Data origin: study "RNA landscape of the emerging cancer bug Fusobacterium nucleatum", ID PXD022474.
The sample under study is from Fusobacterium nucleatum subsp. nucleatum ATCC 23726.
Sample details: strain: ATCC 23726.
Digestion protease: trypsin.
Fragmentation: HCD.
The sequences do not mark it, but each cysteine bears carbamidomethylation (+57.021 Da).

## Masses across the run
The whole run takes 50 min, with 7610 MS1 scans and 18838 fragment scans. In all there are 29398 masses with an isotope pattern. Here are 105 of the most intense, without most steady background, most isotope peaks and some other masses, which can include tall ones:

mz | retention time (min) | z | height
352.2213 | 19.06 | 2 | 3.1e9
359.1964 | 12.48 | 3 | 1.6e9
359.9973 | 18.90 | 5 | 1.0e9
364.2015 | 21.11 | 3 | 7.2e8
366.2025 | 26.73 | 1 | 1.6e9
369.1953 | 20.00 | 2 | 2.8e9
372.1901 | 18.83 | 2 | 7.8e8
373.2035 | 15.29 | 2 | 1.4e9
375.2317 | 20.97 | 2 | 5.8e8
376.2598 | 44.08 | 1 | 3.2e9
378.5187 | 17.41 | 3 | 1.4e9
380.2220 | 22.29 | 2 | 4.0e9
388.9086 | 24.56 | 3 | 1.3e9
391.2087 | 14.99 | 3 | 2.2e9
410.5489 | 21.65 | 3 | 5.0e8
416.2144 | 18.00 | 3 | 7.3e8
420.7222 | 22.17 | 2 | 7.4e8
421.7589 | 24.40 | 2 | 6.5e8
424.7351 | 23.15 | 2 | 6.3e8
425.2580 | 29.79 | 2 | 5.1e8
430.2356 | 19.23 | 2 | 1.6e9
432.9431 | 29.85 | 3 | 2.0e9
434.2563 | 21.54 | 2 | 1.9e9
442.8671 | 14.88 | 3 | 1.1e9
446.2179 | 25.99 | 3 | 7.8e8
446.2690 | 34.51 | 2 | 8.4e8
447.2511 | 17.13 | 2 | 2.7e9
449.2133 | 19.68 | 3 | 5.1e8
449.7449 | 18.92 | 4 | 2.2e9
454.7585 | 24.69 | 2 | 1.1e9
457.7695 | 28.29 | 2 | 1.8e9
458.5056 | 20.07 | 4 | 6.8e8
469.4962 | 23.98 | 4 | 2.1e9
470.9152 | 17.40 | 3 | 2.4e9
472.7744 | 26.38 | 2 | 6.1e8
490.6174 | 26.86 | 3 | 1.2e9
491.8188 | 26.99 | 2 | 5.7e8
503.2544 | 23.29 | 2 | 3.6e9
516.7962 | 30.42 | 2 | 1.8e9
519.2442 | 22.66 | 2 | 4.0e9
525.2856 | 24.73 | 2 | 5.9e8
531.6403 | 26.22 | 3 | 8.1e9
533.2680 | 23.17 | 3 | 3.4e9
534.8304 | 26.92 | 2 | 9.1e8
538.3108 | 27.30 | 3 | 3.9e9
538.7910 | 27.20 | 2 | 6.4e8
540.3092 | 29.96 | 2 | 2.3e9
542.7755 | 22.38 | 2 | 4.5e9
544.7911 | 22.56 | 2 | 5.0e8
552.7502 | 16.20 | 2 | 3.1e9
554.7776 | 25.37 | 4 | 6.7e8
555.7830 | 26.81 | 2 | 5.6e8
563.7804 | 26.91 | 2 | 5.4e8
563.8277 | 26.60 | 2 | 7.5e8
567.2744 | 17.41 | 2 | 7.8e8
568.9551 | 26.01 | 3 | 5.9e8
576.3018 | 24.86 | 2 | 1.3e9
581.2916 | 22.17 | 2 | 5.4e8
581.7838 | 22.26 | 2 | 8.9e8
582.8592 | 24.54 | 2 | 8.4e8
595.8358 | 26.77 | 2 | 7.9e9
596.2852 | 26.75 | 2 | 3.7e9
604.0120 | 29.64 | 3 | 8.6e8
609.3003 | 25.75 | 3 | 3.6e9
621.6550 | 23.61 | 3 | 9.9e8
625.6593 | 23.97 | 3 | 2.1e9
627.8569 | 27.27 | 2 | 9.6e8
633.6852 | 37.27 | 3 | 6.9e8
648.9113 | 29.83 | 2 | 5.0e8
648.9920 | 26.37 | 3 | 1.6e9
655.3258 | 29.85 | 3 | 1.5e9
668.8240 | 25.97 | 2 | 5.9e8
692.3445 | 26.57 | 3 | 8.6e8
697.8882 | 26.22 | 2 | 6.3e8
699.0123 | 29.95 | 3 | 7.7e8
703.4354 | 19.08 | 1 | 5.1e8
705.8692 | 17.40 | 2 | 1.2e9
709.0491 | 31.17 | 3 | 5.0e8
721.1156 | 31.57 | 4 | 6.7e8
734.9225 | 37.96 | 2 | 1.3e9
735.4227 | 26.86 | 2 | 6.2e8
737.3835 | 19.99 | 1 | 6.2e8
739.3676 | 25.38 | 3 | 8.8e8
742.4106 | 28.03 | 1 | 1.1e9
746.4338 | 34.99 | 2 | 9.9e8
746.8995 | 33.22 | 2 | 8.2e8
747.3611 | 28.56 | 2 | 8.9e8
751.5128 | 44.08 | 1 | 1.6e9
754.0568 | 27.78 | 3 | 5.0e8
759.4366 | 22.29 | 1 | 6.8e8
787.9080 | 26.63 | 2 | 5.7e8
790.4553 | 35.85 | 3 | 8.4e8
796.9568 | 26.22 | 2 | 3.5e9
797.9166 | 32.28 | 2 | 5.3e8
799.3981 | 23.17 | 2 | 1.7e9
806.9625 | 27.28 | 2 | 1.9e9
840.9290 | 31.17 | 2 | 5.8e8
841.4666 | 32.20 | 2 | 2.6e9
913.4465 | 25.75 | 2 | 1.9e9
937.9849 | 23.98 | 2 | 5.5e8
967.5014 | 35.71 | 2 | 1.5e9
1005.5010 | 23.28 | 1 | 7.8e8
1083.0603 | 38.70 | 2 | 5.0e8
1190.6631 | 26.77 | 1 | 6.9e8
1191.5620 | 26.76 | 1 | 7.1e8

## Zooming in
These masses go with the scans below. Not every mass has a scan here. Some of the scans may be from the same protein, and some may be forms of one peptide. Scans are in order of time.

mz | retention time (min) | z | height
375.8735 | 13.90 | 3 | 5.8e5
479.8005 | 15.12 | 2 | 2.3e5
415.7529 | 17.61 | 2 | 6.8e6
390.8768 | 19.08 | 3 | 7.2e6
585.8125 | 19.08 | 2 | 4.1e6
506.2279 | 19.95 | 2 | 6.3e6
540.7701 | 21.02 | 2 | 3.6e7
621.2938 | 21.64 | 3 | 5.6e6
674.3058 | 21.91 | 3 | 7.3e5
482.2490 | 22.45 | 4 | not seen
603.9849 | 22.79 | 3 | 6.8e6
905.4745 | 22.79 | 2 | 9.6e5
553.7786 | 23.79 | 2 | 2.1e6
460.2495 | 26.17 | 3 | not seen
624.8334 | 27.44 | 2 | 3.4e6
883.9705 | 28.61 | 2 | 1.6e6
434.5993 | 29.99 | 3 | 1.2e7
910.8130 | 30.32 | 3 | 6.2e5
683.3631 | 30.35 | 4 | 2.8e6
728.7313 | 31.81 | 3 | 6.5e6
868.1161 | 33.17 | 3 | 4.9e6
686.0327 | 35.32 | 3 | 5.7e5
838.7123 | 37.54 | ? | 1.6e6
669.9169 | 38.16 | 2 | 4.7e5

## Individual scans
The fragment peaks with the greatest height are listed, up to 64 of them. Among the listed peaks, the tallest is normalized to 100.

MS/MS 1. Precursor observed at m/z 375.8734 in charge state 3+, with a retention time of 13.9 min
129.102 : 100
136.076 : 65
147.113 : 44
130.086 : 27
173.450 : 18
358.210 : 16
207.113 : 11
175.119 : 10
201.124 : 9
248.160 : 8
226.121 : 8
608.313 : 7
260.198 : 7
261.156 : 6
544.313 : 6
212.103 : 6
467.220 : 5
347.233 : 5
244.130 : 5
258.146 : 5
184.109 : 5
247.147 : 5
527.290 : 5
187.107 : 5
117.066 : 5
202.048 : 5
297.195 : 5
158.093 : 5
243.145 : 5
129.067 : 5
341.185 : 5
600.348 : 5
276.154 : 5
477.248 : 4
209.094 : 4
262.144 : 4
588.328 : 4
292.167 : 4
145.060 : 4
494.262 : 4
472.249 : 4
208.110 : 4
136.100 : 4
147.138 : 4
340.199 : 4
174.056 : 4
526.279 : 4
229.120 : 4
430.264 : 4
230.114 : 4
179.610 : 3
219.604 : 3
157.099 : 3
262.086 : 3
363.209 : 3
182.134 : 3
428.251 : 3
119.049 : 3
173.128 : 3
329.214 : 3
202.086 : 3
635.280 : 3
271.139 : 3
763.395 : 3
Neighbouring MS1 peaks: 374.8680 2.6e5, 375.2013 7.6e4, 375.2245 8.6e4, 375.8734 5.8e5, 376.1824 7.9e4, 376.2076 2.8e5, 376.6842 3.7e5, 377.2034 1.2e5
Assignment: YKAYKNPNK, 0.95
Annotation: 129.102 y(1)-H2O, 130.086 y(1)-NH3, 136.076 immonium Y, 147.113 y(1), 179.610 y(3)^2+, 243.145 y(2)-H2O, 244.130 y(2)-NH3, 261.156 y(2), 292.167 b(2), 340.199 y(3)-H2O, 341.185 y(3)-NH3, 358.210 y(3), 363.209 b(3), 472.249 y(4), 477.248 internal AYKN, 600.348 y(5)

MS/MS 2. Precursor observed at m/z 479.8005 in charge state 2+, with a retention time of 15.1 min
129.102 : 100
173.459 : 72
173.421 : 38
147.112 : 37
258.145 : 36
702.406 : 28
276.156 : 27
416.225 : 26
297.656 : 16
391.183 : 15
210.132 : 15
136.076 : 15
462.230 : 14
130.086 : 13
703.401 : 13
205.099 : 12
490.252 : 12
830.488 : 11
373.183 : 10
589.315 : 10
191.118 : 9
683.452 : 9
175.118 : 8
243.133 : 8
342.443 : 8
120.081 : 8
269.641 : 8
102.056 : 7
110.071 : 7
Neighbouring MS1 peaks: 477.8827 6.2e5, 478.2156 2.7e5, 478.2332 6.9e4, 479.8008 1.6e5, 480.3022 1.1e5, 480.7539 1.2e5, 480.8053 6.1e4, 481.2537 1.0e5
Assignment: KKLVVDEK, 0.99
Annotation: 102.056 immonium E, 129.102 y(1)-H2O, 130.086 y(1)-NH3, 147.112 y(1), 258.145 y(2)-H2O, 276.156 y(2), 391.183 y(3), 490.252 y(4), 589.315 y(5), 683.452 b(6), 702.406 y(6), 830.488 y(7)

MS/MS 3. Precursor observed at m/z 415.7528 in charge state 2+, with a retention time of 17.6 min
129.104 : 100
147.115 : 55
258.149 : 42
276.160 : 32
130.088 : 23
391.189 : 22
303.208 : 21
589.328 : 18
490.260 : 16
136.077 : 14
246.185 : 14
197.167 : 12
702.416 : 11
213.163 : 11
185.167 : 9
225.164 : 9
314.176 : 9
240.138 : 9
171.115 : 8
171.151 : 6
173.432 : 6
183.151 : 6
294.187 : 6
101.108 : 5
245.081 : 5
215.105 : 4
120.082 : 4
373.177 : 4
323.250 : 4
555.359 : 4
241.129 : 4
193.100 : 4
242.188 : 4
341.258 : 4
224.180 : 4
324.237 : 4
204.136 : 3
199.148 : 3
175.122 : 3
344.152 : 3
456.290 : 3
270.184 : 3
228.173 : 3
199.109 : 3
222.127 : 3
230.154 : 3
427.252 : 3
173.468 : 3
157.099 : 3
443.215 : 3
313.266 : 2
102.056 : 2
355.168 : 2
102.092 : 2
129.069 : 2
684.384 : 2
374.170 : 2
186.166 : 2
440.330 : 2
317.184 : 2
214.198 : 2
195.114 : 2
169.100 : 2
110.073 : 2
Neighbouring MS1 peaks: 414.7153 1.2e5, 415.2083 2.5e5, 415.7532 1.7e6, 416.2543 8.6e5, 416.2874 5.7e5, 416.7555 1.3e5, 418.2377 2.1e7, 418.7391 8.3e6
Relative to scan 2, the neutral mass is about 128.10 Da lighter. Shared peaks include scan 2's y(1), y(2), y(3), y(4), y(5) and y(6). Moved by the same mass: scan 2's b(6) to 555.359 (b(5) here).
Assignment: KLVVDEK, 0.99
Annotation: 101.108 a(1), 102.056 immonium E, 129.104 y(1)-H2O, 130.088 y(1)-NH3, 147.115 y(1), 171.151 internal VV-CO, 185.167 internal LV-CO, 199.148 internal VV, 213.163 internal LV, 214.198 a(2), 215.105 internal VD, 224.180 b(2)-H2O, 225.164 b(2)-NH3, 242.188 b(2), 245.081 internal DE, 258.149 y(2)-H2O, 276.160 y(2), 313.266 a(3), 314.176 internal VVD, 323.250 b(3)-H2O, 324.237 b(3)-NH3, 341.258 b(3), 344.152 internal VDE, 373.177 y(3)-H2O, 391.189 y(3), 440.330 b(4), 490.260 y(4), 555.359 b(5), 589.328 y(5), 702.416 y(6)

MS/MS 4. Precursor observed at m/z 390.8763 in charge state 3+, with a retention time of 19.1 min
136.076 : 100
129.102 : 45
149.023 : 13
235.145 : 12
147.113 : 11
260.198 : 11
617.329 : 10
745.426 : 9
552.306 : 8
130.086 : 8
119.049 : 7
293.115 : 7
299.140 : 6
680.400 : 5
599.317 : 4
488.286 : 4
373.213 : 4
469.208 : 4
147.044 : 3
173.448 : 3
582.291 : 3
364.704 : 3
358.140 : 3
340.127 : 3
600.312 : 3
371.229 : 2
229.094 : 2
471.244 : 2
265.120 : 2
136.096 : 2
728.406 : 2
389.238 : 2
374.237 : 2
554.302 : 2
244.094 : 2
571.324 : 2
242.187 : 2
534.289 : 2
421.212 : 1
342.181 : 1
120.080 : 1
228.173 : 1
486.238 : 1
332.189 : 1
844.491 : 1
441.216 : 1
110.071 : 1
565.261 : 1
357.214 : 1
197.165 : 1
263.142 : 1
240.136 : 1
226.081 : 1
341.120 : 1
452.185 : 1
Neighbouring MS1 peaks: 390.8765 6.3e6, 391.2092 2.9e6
Assignment: YYVKENNLK, 0.99
Annotation: 129.102 y(1)-H2O, 130.086 y(1)-NH3, 136.076 immonium Y, 147.113 y(1), 226.081 internal EN-H2O, 228.173 internal VK, 229.094 internal NN, 235.145 internal YV-CO, 242.187 y(2)-H2O, 244.094 internal EN, 260.198 y(2), 263.142 internal YV, 299.140 a(2), 340.127 internal ENN-H2O, 342.181 internal NNL, 357.214 y(3)-NH3, 358.140 internal ENN, 364.704 y(6)-NH3^2+, 373.213 y(6)^2+, 374.237 y(3), 488.286 y(4), 554.302 b(4), 599.317 y(5)-H2O, 617.329 y(5), 728.406 y(6)-NH3, 745.426 y(6), 844.491 y(7)

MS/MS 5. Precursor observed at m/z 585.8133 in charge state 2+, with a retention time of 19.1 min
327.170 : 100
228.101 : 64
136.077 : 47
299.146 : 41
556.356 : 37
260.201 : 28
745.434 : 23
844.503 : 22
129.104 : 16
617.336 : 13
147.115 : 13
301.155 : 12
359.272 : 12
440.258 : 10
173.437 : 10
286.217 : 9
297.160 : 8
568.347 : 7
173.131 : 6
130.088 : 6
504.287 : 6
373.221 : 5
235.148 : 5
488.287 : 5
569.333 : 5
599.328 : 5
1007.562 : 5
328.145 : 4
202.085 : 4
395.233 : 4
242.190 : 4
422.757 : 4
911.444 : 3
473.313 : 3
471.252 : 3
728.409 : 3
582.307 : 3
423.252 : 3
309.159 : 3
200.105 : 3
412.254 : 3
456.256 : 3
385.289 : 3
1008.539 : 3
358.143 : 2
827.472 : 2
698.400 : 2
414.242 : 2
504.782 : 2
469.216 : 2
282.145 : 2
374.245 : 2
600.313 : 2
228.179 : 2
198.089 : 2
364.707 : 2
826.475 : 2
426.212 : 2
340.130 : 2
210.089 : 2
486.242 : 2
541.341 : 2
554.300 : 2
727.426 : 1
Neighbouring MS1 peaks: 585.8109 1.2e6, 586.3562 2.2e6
Same neutral mass as scan 4, at another charge and at about the same time. Recurring here: that scan's y(1), y(2), y(3), y(4), y(5), y(6), y(6)^2+ and y(7).
Assignment: YYVKENNLK, 0.99
Annotation: 129.104 y(1)-H2O, 130.088 y(1)-NH3, 136.077 immonium Y, 147.115 y(1), 242.190 y(2)-H2O, 260.201 y(2), 299.146 a(2), 340.130 internal ENN-H2O, 358.143 internal ENN, 364.707 y(6)-NH3^2+, 373.221 y(6)^2+, 374.245 y(3), 414.242 y(7)-NH3^2+, 422.757 y(7)^2+, 426.212 b(3), 488.287 y(4), 504.287 y(8)^2+, 554.300 b(4), 599.328 y(5)-H2O, 600.313 y(5)-NH3, 617.336 y(5), 727.426 y(6)-H2O, 728.409 y(6)-NH3, 745.434 y(6), 826.475 y(7)-H2O, 827.472 y(7)-NH3, 844.503 y(7), 911.444 b(7), 1007.562 y(8)

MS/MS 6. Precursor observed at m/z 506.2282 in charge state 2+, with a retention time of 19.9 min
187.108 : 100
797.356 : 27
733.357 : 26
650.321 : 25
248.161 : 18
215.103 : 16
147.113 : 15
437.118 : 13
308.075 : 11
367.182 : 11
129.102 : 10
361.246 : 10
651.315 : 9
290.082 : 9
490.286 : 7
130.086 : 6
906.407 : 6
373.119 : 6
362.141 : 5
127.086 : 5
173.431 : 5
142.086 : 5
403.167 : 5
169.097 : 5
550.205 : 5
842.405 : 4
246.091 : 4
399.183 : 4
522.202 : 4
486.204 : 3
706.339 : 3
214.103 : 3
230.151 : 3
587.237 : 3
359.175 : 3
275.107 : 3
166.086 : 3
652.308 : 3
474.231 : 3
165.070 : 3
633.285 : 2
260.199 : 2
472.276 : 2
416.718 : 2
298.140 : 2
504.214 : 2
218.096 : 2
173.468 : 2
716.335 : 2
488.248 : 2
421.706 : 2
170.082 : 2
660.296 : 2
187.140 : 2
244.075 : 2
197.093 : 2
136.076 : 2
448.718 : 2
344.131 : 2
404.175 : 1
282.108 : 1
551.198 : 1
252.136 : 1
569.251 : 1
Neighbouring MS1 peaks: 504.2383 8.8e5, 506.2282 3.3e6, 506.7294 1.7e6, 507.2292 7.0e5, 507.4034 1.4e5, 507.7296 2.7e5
Assignment: DVM(+15.99)CEITK, 0.99
Annotation: 129.102 y(1)-H2O, 130.086 y(1)-NH3, 147.113 y(1), 187.108 a(2), 197.093 b(2)-H2O, 215.103 b(2), 230.151 y(2)-H2O, 248.161 y(2), 290.082 internal CE, 298.140 b(3)-CH4SO, 308.075 internal M(+15.99)C, 344.131 b(3)-H2O, 361.246 y(3), 362.141 b(3), 367.182 y(6)-CH4SO^2+, 399.183 y(6)^2+, 403.167 internal CEI, 416.718 y(7)-CH4SO^2+, 437.118 internal M(+15.99)CE, 448.718 y(7)^2+, 472.276 y(4)-H2O, 474.231 p-CH4SO^2+, 490.286 y(4), 504.214 internal CEIT, 550.205 internal M(+15.99)CEI, 633.285 y(5)-NH3, 650.321 y(5), 733.357 y(6)-CH4SO, 797.356 y(6)

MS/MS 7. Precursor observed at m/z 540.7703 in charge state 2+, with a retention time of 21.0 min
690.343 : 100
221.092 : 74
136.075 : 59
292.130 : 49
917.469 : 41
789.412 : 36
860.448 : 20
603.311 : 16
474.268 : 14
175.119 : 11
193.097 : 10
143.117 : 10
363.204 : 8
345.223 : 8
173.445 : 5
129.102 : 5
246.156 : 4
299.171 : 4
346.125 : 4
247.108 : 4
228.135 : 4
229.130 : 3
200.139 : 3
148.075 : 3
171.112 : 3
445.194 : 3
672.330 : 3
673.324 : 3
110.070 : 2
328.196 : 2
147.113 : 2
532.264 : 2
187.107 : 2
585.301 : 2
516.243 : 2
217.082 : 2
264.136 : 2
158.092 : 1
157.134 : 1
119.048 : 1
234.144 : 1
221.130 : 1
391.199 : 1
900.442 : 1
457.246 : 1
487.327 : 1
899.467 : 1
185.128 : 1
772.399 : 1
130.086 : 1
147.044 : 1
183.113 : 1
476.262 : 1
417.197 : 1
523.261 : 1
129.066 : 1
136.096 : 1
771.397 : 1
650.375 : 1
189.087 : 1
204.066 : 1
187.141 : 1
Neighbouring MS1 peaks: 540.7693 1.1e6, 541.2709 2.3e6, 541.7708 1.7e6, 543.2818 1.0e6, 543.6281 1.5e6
Assignment: YGAVSEEVAR, 0.99
Annotation: 129.066 internal GA, 136.075 immonium Y, 143.117 internal AV-CO, 158.092 y(1)-NH3, 171.112 internal AV, 175.119 y(1), 187.107 internal VS, 189.087 internal SE-CO, 193.097 a(2), 217.082 internal SE, 221.092 b(2), 228.135 internal GAV, 229.130 y(2)-NH3, 246.156 y(2), 264.136 a(3), 292.130 b(3), 328.196 y(3)-NH3, 345.223 y(3), 346.125 internal SEE, 363.204 a(4), 391.199 b(4), 445.194 internal VSEE, 457.246 y(4)-NH3, 474.268 y(4), 585.301 y(5)-H2O, 603.311 y(5), 672.330 y(6)-H2O, 690.343 y(6), 771.397 y(7)-H2O, 789.412 y(7), 860.448 y(8), 899.467 y(9)-H2O, 900.442 y(9)-NH3, 917.469 y(9)

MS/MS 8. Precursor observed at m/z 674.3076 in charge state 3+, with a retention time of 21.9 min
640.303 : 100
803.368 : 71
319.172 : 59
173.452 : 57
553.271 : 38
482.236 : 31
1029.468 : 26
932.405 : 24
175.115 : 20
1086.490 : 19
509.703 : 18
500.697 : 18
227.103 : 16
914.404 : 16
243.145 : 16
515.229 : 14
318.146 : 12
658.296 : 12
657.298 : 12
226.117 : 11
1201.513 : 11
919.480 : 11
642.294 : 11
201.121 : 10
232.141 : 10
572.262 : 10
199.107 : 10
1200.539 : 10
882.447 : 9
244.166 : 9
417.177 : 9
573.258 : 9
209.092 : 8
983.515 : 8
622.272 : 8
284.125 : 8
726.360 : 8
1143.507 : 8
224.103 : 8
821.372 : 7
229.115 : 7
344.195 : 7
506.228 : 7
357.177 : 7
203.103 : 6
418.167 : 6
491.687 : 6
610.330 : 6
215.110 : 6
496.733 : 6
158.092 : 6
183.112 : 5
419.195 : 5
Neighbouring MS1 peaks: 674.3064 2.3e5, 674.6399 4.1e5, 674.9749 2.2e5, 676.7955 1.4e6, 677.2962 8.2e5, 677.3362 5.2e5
Assignment: NKTESNFNGPEYSASYGR, 0.99
Annotation: 158.092 y(1)-NH3, 199.107 internal PE-CO, 209.092 internal PE-H2O, 215.110 y(2)-NH3, 226.117 b(2)-NH3, 227.103 internal PE, 232.141 y(2), 243.145 b(2), 284.125 internal GPE, 344.195 b(3), 482.236 y(4), 496.733 b(9)^2+, 506.228 y(9)-H2O^2+, 515.229 y(9)^2+, 553.271 y(5), 640.303 y(6), 803.368 y(7), 821.372 b(7), 914.404 y(8)-H2O, 932.405 y(8), 1029.468 y(9), 1086.490 y(10), 1200.539 y(11), 1201.513 b(11)-NH3

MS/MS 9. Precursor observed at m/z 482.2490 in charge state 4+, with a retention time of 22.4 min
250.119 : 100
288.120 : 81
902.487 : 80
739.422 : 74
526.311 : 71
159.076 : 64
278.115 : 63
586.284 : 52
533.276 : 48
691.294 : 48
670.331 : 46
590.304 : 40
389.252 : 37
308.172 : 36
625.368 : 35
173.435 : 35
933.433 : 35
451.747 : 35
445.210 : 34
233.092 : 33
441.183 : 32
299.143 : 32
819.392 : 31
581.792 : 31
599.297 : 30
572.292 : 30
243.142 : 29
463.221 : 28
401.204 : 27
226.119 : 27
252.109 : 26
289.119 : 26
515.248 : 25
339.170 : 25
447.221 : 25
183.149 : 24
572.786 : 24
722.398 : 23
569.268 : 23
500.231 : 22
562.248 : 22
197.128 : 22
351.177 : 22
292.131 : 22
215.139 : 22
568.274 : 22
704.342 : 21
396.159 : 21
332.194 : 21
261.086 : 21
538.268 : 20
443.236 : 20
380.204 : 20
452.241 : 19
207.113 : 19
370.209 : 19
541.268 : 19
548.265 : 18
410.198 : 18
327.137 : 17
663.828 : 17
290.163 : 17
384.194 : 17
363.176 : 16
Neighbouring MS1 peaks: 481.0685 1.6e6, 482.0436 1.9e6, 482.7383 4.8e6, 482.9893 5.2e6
Assignment: LGLHYQAPLNKEDDNAK, 0.90
Annotation: 332.194 y(3), 410.198 y(7)^2+, 447.221 y(4), 515.248 y(9)-NH3^2+, 548.265 y(14)^3+, 562.248 y(5), 572.292 y(10)^2+, 599.297 y(11)-NH3^2+, 691.294 y(6), 819.392 y(7), 933.433 y(8)

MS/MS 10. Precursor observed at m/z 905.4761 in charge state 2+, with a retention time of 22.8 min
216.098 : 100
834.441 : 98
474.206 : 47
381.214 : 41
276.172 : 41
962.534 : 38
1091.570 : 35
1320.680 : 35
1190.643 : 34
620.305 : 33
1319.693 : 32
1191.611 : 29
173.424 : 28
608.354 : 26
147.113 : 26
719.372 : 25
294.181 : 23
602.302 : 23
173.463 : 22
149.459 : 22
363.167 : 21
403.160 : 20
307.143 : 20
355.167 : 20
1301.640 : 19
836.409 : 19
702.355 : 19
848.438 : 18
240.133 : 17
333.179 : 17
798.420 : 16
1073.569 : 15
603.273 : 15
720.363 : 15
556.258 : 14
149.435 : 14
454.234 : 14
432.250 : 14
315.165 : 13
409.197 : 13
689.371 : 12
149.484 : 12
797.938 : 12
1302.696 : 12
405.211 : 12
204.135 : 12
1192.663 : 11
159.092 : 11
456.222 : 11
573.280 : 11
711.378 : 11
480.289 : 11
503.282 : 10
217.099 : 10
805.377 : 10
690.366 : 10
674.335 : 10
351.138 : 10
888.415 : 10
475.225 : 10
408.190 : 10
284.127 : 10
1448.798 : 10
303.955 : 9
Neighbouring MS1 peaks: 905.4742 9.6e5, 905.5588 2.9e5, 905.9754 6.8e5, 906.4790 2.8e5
Assignment: TNFKEVEKPEGAVSFK, 0.99
Annotation: 147.113 y(1), 216.098 b(2), 276.172 y(2)-H2O, 294.181 y(2), 315.165 internal GAVS, 363.167 b(3), 381.214 y(3), 405.211 internal FKE, 454.234 internal PEGAV, 480.289 y(4), 602.302 b(5)-H2O, 603.273 b(5)-NH3, 620.305 b(5), 702.355 b(6)-NH3, 719.372 b(6), 720.363 y(7)-NH3, 797.938 y(14)^2+, 834.441 y(8), 962.534 y(9), 1073.569 b(9), 1091.570 y(10), 1190.643 y(11), 1319.693 y(12)

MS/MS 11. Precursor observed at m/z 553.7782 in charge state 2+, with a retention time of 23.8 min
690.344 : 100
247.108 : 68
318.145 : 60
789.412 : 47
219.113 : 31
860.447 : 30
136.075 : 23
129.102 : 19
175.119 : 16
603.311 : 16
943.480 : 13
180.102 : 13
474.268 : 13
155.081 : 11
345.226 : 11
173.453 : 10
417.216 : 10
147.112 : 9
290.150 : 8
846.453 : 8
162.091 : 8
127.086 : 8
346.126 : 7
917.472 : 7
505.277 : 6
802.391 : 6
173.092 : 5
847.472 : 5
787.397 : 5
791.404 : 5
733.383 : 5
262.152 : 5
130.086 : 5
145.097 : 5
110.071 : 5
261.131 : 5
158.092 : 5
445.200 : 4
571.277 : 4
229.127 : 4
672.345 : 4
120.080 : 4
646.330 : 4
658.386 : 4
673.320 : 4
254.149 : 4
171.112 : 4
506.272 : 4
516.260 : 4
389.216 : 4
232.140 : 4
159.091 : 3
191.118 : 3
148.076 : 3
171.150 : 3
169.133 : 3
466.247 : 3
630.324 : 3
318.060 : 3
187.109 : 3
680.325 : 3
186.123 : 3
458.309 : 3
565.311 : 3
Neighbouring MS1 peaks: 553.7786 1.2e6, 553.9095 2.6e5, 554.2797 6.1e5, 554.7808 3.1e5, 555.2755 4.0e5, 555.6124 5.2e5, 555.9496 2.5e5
Against scan 7, the neutral mass is about 26.02 Da heavier. Recurring here: scan 7's y(1), y(3), y(4), y(5), y(6), y(7), y(8) and y(9). Moved by the same mass: scan 7's b(2) to 247.108, b(3) to 318.145, b(4) to 417.216.
Assignment: (+26.02)-YGAVSEEVAR, 0.85
Annotation: 136.075 immonium Y, 158.092 y(1)-NH3, 162.091 a(1), 171.112 internal AV, 175.119 y(1), 187.109 internal VS, 219.113 a(2), 229.127 y(2)-NH3, 247.108 b(2), 290.150 a(3), 318.145 b(3), 345.226 y(3), 346.126 internal SEE, 389.216 a(4), 417.216 b(4), 474.268 y(4), 603.311 y(5), 673.320 y(6)-NH3, 690.344 y(6), 789.412 y(7), 860.447 y(8), 917.472 y(9)

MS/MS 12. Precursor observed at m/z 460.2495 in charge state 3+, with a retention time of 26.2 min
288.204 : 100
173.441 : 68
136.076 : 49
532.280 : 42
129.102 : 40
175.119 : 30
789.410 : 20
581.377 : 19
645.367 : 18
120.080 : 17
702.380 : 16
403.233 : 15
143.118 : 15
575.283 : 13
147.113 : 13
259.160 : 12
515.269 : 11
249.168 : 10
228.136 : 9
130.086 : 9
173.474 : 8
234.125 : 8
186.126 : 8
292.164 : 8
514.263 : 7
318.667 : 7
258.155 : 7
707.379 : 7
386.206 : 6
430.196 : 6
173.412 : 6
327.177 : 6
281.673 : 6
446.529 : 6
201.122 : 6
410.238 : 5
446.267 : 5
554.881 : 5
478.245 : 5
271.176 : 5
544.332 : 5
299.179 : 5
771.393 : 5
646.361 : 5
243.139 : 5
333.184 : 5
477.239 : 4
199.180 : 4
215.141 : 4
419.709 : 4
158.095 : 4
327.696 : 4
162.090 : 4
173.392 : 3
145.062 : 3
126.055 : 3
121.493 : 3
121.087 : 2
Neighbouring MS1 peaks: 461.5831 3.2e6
Assignment: YKNLASGLEDIR, 0.98
Annotation: 136.076 immonium Y, 145.062 internal SG, 158.095 y(1)-NH3, 175.119 y(1), 228.136 internal NL, 271.176 y(2)-NH3, 288.204 y(2), 292.164 b(2), 386.206 y(3)-NH3, 403.233 y(3), 514.263 y(4)-H2O, 532.280 y(4), 645.367 y(5), 702.380 y(6), 771.393 y(7)-H2O, 789.410 y(7)

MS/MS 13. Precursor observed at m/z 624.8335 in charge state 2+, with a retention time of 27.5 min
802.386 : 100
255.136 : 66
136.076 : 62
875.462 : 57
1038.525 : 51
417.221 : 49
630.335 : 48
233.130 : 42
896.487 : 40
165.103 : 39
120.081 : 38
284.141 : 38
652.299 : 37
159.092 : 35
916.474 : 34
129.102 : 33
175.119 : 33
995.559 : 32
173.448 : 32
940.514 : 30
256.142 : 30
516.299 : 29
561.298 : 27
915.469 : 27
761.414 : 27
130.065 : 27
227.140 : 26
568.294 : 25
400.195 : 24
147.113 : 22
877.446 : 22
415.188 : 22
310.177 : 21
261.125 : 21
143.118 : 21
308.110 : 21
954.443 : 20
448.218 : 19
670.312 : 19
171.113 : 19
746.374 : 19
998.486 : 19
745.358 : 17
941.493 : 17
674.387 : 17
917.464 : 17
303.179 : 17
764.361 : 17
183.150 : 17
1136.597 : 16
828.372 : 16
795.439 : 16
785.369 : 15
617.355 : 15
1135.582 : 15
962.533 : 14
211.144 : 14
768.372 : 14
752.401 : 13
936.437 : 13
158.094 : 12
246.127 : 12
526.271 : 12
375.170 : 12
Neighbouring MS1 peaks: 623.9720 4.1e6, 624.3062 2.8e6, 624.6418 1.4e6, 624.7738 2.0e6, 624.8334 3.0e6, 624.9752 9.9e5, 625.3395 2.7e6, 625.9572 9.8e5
Assignment: IPYNSLISGER, 0.99
Annotation: 136.076 immonium Y, 158.094 y(1)-NH3, 175.119 y(1), 183.150 a(2), 211.144 b(2), 375.170 internal PYN, 448.218 y(4), 561.298 y(5), 568.294 y(10)^2+, 674.387 y(6), 761.414 y(7), 875.462 y(8), 1038.525 y(9), 1135.582 y(10)

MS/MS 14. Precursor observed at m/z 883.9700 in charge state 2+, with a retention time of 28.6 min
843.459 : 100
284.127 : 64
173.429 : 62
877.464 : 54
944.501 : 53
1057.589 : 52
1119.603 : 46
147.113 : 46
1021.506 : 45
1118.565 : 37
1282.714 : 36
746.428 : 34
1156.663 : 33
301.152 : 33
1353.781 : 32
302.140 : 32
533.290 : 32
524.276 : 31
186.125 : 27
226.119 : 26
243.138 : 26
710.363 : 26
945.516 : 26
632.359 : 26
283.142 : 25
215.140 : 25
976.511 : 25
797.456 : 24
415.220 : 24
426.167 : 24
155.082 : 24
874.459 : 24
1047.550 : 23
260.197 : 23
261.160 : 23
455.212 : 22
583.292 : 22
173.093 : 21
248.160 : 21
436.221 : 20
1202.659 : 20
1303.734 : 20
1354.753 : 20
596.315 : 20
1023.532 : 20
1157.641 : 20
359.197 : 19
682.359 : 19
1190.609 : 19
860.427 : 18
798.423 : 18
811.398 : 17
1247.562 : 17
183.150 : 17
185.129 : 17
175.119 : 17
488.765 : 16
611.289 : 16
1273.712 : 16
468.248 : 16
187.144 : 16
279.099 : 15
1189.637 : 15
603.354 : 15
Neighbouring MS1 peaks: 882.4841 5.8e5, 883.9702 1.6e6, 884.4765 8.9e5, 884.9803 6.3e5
Assignment: GKDYFVITPNVGVETK, 0.99
Annotation: 147.113 y(1), 186.125 b(2), 248.160 y(2), 283.142 b(3)-H2O, 284.127 b(3)-NH3, 301.152 b(3), 359.197 y(3)-H2O, 426.167 internal DYF, 533.290 y(5), 583.292 a(5), 611.289 b(5), 632.359 y(6), 682.359 a(6), 710.363 b(6), 843.459 y(8), 944.501 y(9), 1057.589 y(10), 1118.565 b(10)-NH3, 1156.663 y(11), 1303.734 y(12)

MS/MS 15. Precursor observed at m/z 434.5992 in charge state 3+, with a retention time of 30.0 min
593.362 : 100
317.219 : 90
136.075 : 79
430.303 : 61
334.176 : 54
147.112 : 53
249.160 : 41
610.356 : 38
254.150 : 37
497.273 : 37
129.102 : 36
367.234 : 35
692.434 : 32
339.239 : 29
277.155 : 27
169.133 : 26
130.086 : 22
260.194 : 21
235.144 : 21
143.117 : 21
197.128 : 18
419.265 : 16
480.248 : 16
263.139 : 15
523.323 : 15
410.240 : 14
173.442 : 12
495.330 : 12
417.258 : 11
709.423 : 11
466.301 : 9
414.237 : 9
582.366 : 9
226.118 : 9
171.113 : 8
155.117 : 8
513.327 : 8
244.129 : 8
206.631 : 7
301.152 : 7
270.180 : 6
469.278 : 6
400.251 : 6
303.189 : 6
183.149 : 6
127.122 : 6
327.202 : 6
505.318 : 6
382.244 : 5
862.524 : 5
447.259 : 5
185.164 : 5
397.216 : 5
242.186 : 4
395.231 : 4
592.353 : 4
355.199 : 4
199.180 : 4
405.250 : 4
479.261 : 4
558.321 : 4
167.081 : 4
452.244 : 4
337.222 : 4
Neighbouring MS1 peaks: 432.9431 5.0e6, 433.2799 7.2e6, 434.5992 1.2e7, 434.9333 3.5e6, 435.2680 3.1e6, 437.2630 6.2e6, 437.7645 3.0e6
Assignment: DKPVGLVYIGIK, 0.99
Annotation: 129.102 y(1)-H2O, 130.086 y(1)-NH3, 136.075 immonium Y, 143.117 internal GL-CO, 147.112 y(1), 169.133 internal PV-CO, 171.113 internal GL, 197.128 internal PV, 226.118 b(2)-H2O, 235.144 internal VY-CO, 242.186 y(2)-H2O, 244.129 b(2), 249.160 internal YI-CO, 254.150 internal PVG, 260.194 y(2), 263.139 internal VY, 270.180 internal VGL, 277.155 internal YI, 317.219 y(3), 334.176 internal YIG, 367.234 internal PVGL, 382.244 internal KPVG, 430.303 y(4), 447.259 internal YIGI, 466.301 internal PVGLV, 469.278 a(5), 479.261 b(5)-H2O, 480.248 b(5)-NH3, 497.273 b(5), 592.353 b(6)-H2O, 593.362 y(5), 610.356 b(6), 692.434 y(6), 709.423 b(7)

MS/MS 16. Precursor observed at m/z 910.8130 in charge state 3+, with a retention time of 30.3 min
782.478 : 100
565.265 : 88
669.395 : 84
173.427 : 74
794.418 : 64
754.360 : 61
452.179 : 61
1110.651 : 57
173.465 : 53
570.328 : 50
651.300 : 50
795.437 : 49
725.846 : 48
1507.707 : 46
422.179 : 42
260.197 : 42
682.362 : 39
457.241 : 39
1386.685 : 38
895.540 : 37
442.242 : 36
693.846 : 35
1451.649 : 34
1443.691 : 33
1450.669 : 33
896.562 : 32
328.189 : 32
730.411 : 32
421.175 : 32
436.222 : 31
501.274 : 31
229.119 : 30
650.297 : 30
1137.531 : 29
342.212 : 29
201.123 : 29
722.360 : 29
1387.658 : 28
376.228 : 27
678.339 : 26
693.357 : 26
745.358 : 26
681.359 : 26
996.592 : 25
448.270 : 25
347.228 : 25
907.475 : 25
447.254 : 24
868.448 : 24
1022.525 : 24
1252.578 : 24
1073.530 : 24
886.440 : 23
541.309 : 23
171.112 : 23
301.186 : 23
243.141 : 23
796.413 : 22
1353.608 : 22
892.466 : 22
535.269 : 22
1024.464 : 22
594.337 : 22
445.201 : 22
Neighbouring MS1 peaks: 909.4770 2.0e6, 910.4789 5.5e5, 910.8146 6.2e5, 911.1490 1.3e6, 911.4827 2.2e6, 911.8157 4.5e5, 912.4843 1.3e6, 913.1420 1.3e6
Assignment: KNVDLVILTGGLGPTDDDITKEAM(+15.99)AK, 0.99
Annotation: 171.112 internal GL, 201.123 y(2)-NH3, 229.119 internal DL, 243.141 b(2), 301.186 y(3)-CH4SO, 328.189 internal VDL, 342.212 b(3), 436.222 y(4), 457.241 b(4), 565.265 y(5), 570.328 b(5), 669.395 b(6), 693.357 y(6), 725.846 y(13)^2+, 730.411 y(7)-CH4SO, 745.358 y(14)-H2O^2+, 754.360 y(14)^2+, 782.478 b(7), 794.418 y(7), 907.475 y(8), 996.592 b(9), 1022.525 y(9), 1110.651 b(11), 1137.531 y(10), 1252.578 y(11), 1353.608 y(12), 1443.691 y(14)-CH4SO, 1450.669 y(13), 1507.707 y(14)

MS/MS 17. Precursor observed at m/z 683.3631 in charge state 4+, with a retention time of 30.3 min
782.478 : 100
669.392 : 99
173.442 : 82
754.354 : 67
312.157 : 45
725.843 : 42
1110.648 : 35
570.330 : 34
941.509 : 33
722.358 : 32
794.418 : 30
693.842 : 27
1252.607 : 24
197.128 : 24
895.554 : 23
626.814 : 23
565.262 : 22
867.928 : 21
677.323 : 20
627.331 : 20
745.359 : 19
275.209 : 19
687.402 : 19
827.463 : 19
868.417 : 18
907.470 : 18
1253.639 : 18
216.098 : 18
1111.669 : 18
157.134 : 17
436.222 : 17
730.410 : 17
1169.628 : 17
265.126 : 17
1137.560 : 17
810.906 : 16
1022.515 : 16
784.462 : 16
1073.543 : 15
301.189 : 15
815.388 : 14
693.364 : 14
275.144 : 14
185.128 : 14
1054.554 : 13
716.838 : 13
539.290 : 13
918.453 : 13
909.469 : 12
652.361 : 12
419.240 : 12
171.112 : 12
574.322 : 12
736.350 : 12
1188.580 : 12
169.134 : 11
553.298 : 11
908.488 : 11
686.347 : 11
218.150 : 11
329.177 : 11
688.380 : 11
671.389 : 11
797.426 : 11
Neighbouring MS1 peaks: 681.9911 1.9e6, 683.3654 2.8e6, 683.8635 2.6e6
The same neutral mass as scan 16, in a different charge state and at about the same time. The peaks in common include that scan's b(11), y(4), y(5), y(6), y(7), y(9), y(13)^2+ and y(14)^2+.
Assignment: KNVDLVILTGGLGPTDDDITKEAM(+15.99)AK, 0.99
Annotation: 171.112 internal GL, 216.098 internal TGG, 218.150 y(2), 301.189 y(3)-CH4SO, 436.222 y(4), 553.298 b(5)-NH3, 565.262 y(5), 570.330 b(5), 652.361 b(6)-NH3, 669.392 b(6), 677.323 y(12)^2+, 693.364 y(6), 693.842 y(13)-CH4SO^2+, 716.838 y(13)-H2O^2+, 722.358 y(14)-CH4SO^2+, 725.843 y(13)^2+, 730.410 y(7)-CH4SO, 745.359 y(14)-H2O^2+, 754.354 y(14)^2+, 782.478 b(7), 794.418 y(7), 810.906 y(15)^2+, 867.928 y(17)^2+, 895.554 b(8), 918.453 y(18)^2+, 1022.515 y(9), 1110.648 b(11), 1137.560 y(10), 1188.580 y(11)-CH4SO

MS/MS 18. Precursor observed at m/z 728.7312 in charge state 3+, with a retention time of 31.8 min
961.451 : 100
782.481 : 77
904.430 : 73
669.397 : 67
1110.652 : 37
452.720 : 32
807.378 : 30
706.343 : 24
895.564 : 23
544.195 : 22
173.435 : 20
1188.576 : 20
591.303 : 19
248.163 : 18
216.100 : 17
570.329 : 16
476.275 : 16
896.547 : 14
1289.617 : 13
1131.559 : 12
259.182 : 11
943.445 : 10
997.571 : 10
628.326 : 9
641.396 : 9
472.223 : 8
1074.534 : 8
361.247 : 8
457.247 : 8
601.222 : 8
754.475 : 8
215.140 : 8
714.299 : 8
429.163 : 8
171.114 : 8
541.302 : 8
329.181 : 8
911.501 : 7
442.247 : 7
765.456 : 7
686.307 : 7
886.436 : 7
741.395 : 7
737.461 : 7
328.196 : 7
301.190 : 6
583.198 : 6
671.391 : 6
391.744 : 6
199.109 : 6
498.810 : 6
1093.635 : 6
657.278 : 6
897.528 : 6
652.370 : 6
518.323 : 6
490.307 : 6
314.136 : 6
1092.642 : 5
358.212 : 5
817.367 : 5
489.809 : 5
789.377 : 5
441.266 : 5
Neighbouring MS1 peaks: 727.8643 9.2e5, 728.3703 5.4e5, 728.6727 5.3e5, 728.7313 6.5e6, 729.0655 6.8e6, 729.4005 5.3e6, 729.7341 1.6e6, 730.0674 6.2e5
Compared with scan 16, this peptide measures about 546.25 Da lighter. Recurring here: scan 16's b(4), b(5), b(6), b(7) and b(11). Moved by the same mass, divided by the ion's charge: scan 16's y(9) to 476.275 (y(4) here), y(12) to 807.378 (y(7) here), y(13) to 904.430 (y(8) here), y(13)^2+ to 452.720 (y(8)^2+ here), y(14) to 961.451 (y(9) here).
Assignment: KNVDLVILTGGLGPTDDDITK, 0.99
Annotation: 171.114 internal GL, 199.109 internal PT, 215.140 internal LT, 216.100 internal TGG, 248.163 y(2), 314.136 internal PTD, 329.181 internal LTGG, 361.247 y(3), 391.744 b(7)^2+, 429.163 internal PTDD, 452.720 y(8)^2+, 457.247 b(4), 472.223 y(9)-H2O^2+, 476.275 y(4), 489.809 b(9)-H2O^2+, 490.307 b(9)-H2O^2+ M+1, 498.810 b(9)^2+, 518.323 b(10)-H2O^2+, 544.195 internal PTDDD, 570.329 b(5), 591.303 y(5), 652.370 b(6)-NH3, 657.278 internal PTDDDI, 669.397 b(6), 765.456 b(7)-NH3, 782.481 b(7), 789.377 y(7)-H2O, 807.378 y(7), 895.564 b(8), 904.430 y(8), 943.445 y(9)-H2O, 961.451 y(9), 1074.534 y(10), 1092.642 b(11)-H2O, 1093.635 b(11)-NH3, 1110.652 b(11), 1131.559 y(11), 1188.576 y(12), 1289.617 y(13)

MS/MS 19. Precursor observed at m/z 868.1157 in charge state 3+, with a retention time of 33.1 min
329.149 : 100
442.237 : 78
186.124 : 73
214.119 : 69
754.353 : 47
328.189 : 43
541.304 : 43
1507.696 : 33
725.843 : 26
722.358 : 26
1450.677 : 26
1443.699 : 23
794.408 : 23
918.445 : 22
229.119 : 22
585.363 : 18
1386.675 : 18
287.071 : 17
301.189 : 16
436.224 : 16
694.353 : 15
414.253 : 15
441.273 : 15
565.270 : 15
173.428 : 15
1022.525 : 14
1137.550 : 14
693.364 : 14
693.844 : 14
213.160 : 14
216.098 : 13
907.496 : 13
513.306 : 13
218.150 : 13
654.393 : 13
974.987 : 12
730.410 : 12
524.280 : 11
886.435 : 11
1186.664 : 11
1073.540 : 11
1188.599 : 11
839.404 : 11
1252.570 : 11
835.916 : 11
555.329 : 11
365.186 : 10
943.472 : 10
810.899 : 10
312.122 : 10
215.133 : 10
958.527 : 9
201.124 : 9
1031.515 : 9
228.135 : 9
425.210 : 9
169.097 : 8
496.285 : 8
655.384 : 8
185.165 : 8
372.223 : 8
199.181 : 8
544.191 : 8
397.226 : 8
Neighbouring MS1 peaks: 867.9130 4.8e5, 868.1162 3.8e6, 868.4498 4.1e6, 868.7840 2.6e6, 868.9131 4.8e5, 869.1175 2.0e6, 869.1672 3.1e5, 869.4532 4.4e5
Compared with scan 16, the neutral mass is about 128.09 Da lighter. Recurring here: that scan's y(8), y(9), y(10), y(11), y(13), y(13)^2+, y(14) and y(14)^2+. Shifted by that mass: that scan's b(3) to 214.119 (b(2) here), b(4) to 329.149 (b(3) here), b(5) to 442.237 (b(4) here), b(6) to 541.304 (b(5) here), b(7) to 654.393 (b(6) here).
Assignment: NVDLVILTGGLGPTDDDITKEAM(+15.99)AK, 0.99
Annotation: 185.165 internal LV-CO, 186.124 a(2), 201.124 y(2)-NH3, 213.160 internal LV, 214.119 b(2), 216.098 internal TGG, 218.150 y(2), 228.135 internal GGL, 229.119 internal DL, 301.189 y(3)-CH4SO, 312.122 b(3)-NH3, 328.189 internal VDL, 329.149 b(3), 365.186 y(3), 372.223 y(4)-CH4SO, 425.210 b(4)-NH3, 436.224 y(4), 441.273 internal DLVI, 442.237 b(4), 513.306 a(5), 524.280 b(5)-NH3, 541.304 b(5), 544.191 internal PTDDD, 565.270 y(5), 654.393 b(6), 693.364 y(6), 693.844 y(13)-CH4SO^2+, 722.358 y(14)-CH4SO^2+, 725.843 y(13)^2+, 730.410 y(7)-CH4SO, 754.353 y(14)^2+, 794.408 y(7), 810.899 y(15)^2+, 839.404 y(16)^2+, 907.496 y(8), 918.445 y(18)^2+, 958.527 y(9)-CH4SO, 974.987 y(19)^2+, 1022.525 y(9), 1031.515 y(20)^2+, 1137.550 y(10), 1252.570 y(11), 1386.675 y(13)-CH4SO, 1443.699 y(14)-CH4SO, 1450.677 y(13), 1507.696 y(14)

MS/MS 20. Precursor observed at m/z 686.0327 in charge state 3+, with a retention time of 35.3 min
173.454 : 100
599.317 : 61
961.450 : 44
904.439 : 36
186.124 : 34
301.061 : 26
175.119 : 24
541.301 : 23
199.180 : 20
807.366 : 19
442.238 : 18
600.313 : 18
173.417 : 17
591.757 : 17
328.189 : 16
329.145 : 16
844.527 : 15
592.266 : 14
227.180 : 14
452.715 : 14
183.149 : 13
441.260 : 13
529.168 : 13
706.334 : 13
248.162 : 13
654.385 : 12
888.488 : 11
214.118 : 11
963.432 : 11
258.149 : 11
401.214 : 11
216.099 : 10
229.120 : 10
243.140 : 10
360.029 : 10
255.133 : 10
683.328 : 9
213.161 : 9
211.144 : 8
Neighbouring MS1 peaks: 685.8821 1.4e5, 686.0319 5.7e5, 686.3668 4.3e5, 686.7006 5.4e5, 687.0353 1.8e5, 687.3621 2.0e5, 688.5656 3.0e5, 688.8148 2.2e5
Relative to scan 18, this peptide measures about 128.10 Da lighter. Shared peaks include that scan's y(2), y(7), y(8), y(8)^2+ and y(9). Moved by the same mass: that scan's b(4) to 329.145 (b(3) here), b(5) to 442.238 (b(4) here), b(6) to 541.301 (b(5) here), b(7) to 654.385 (b(6) here).
Assignment: NVDLVILTGGLGPTDDDITK, 0.99
Annotation: 186.124 a(2), 214.118 b(2), 216.099 internal TGG, 248.162 y(2), 328.189 internal VDL, 329.145 b(3), 442.238 b(4), 452.715 y(8)^2+, 541.301 b(5), 654.385 b(6), 706.334 y(6), 807.366 y(7), 904.439 y(8), 961.450 y(9)

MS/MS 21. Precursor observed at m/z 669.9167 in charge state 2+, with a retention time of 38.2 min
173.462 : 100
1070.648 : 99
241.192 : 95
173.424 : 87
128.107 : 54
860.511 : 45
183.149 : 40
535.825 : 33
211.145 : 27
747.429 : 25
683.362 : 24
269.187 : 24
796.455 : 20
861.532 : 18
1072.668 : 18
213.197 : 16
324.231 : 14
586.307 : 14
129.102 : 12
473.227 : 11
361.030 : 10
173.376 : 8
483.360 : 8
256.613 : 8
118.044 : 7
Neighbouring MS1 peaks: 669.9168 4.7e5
Assignment: no reliable match

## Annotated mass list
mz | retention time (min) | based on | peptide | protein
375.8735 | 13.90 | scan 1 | YKAYKNPNK | FN1929
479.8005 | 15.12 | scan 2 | KKLVVDEK | FN1929
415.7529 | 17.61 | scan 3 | KLVVDEK | FN1929
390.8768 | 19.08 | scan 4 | YYVKENNLK | FN1929
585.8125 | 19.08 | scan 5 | YYVKENNLK | FN1929
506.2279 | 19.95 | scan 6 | DVM(+15.99)CEITK | a variant or close relative of FN1929
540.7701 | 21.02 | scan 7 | YGAVSEEVAR | FN1929
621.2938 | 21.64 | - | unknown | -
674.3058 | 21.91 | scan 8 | NKTESNFNGPEYSASYGR | Outer membrane autotransporter barrel domain protein (D5REK4)
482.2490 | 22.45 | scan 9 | LGLHYQAPLNKEDDNAK | Outer membrane autotransporter barrel domain protein (D5REK4)
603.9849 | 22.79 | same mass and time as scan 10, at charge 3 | TNFKEVEKPEGAVSFK | FN1929
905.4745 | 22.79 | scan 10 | TNFKEVEKPEGAVSFK | FN1929
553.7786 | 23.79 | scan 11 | (+26.02)-YGAVSEEVAR | FN1929
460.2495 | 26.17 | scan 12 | YKNLASGLEDIR | Outer membrane autotransporter barrel domain protein (D5REK4)
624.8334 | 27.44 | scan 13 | IPYNSLISGER | Outer membrane autotransporter barrel domain protein (D5REK4)
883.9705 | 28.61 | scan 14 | GKDYFVITPNVGVETK | Outer membrane autotransporter barrel domain protein (D5REK4)
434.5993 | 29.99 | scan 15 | DKPVGLVYIGIK | FN1929
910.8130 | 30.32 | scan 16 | KNVDLVILTGGLGPTDDDITKEAM(+15.99)AK | FN1929
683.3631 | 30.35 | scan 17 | KNVDLVILTGGLGPTDDDITKEAM(+15.99)AK | FN1929
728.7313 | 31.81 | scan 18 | KNVDLVILTGGLGPTDDDITK | FN1929
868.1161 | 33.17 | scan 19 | NVDLVILTGGLGPTDDDITKEAM(+15.99)AK | FN1929
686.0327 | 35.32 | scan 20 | NVDLVILTGGLGPTDDDITK | FN1929
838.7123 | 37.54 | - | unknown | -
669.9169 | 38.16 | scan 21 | unknown | -

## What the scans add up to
- Scans 1, 2, 3, 4, 5, 6, 7, 10, 11, 15, 16, 17, 18, 19 and 20: 12 peptides of CinA-like protein (FN1929, Q8RHR9) or of its close relatives.
- Scans 8, 9, 12, 13 and 14: 5 peptides of Outer membrane autotransporter barrel domain protein (HMPREF0397_1639, D5REK4). These scans cover residues 115-132, 3087-3109, 3250-3266 and 3351-3366 of its 3461 residues.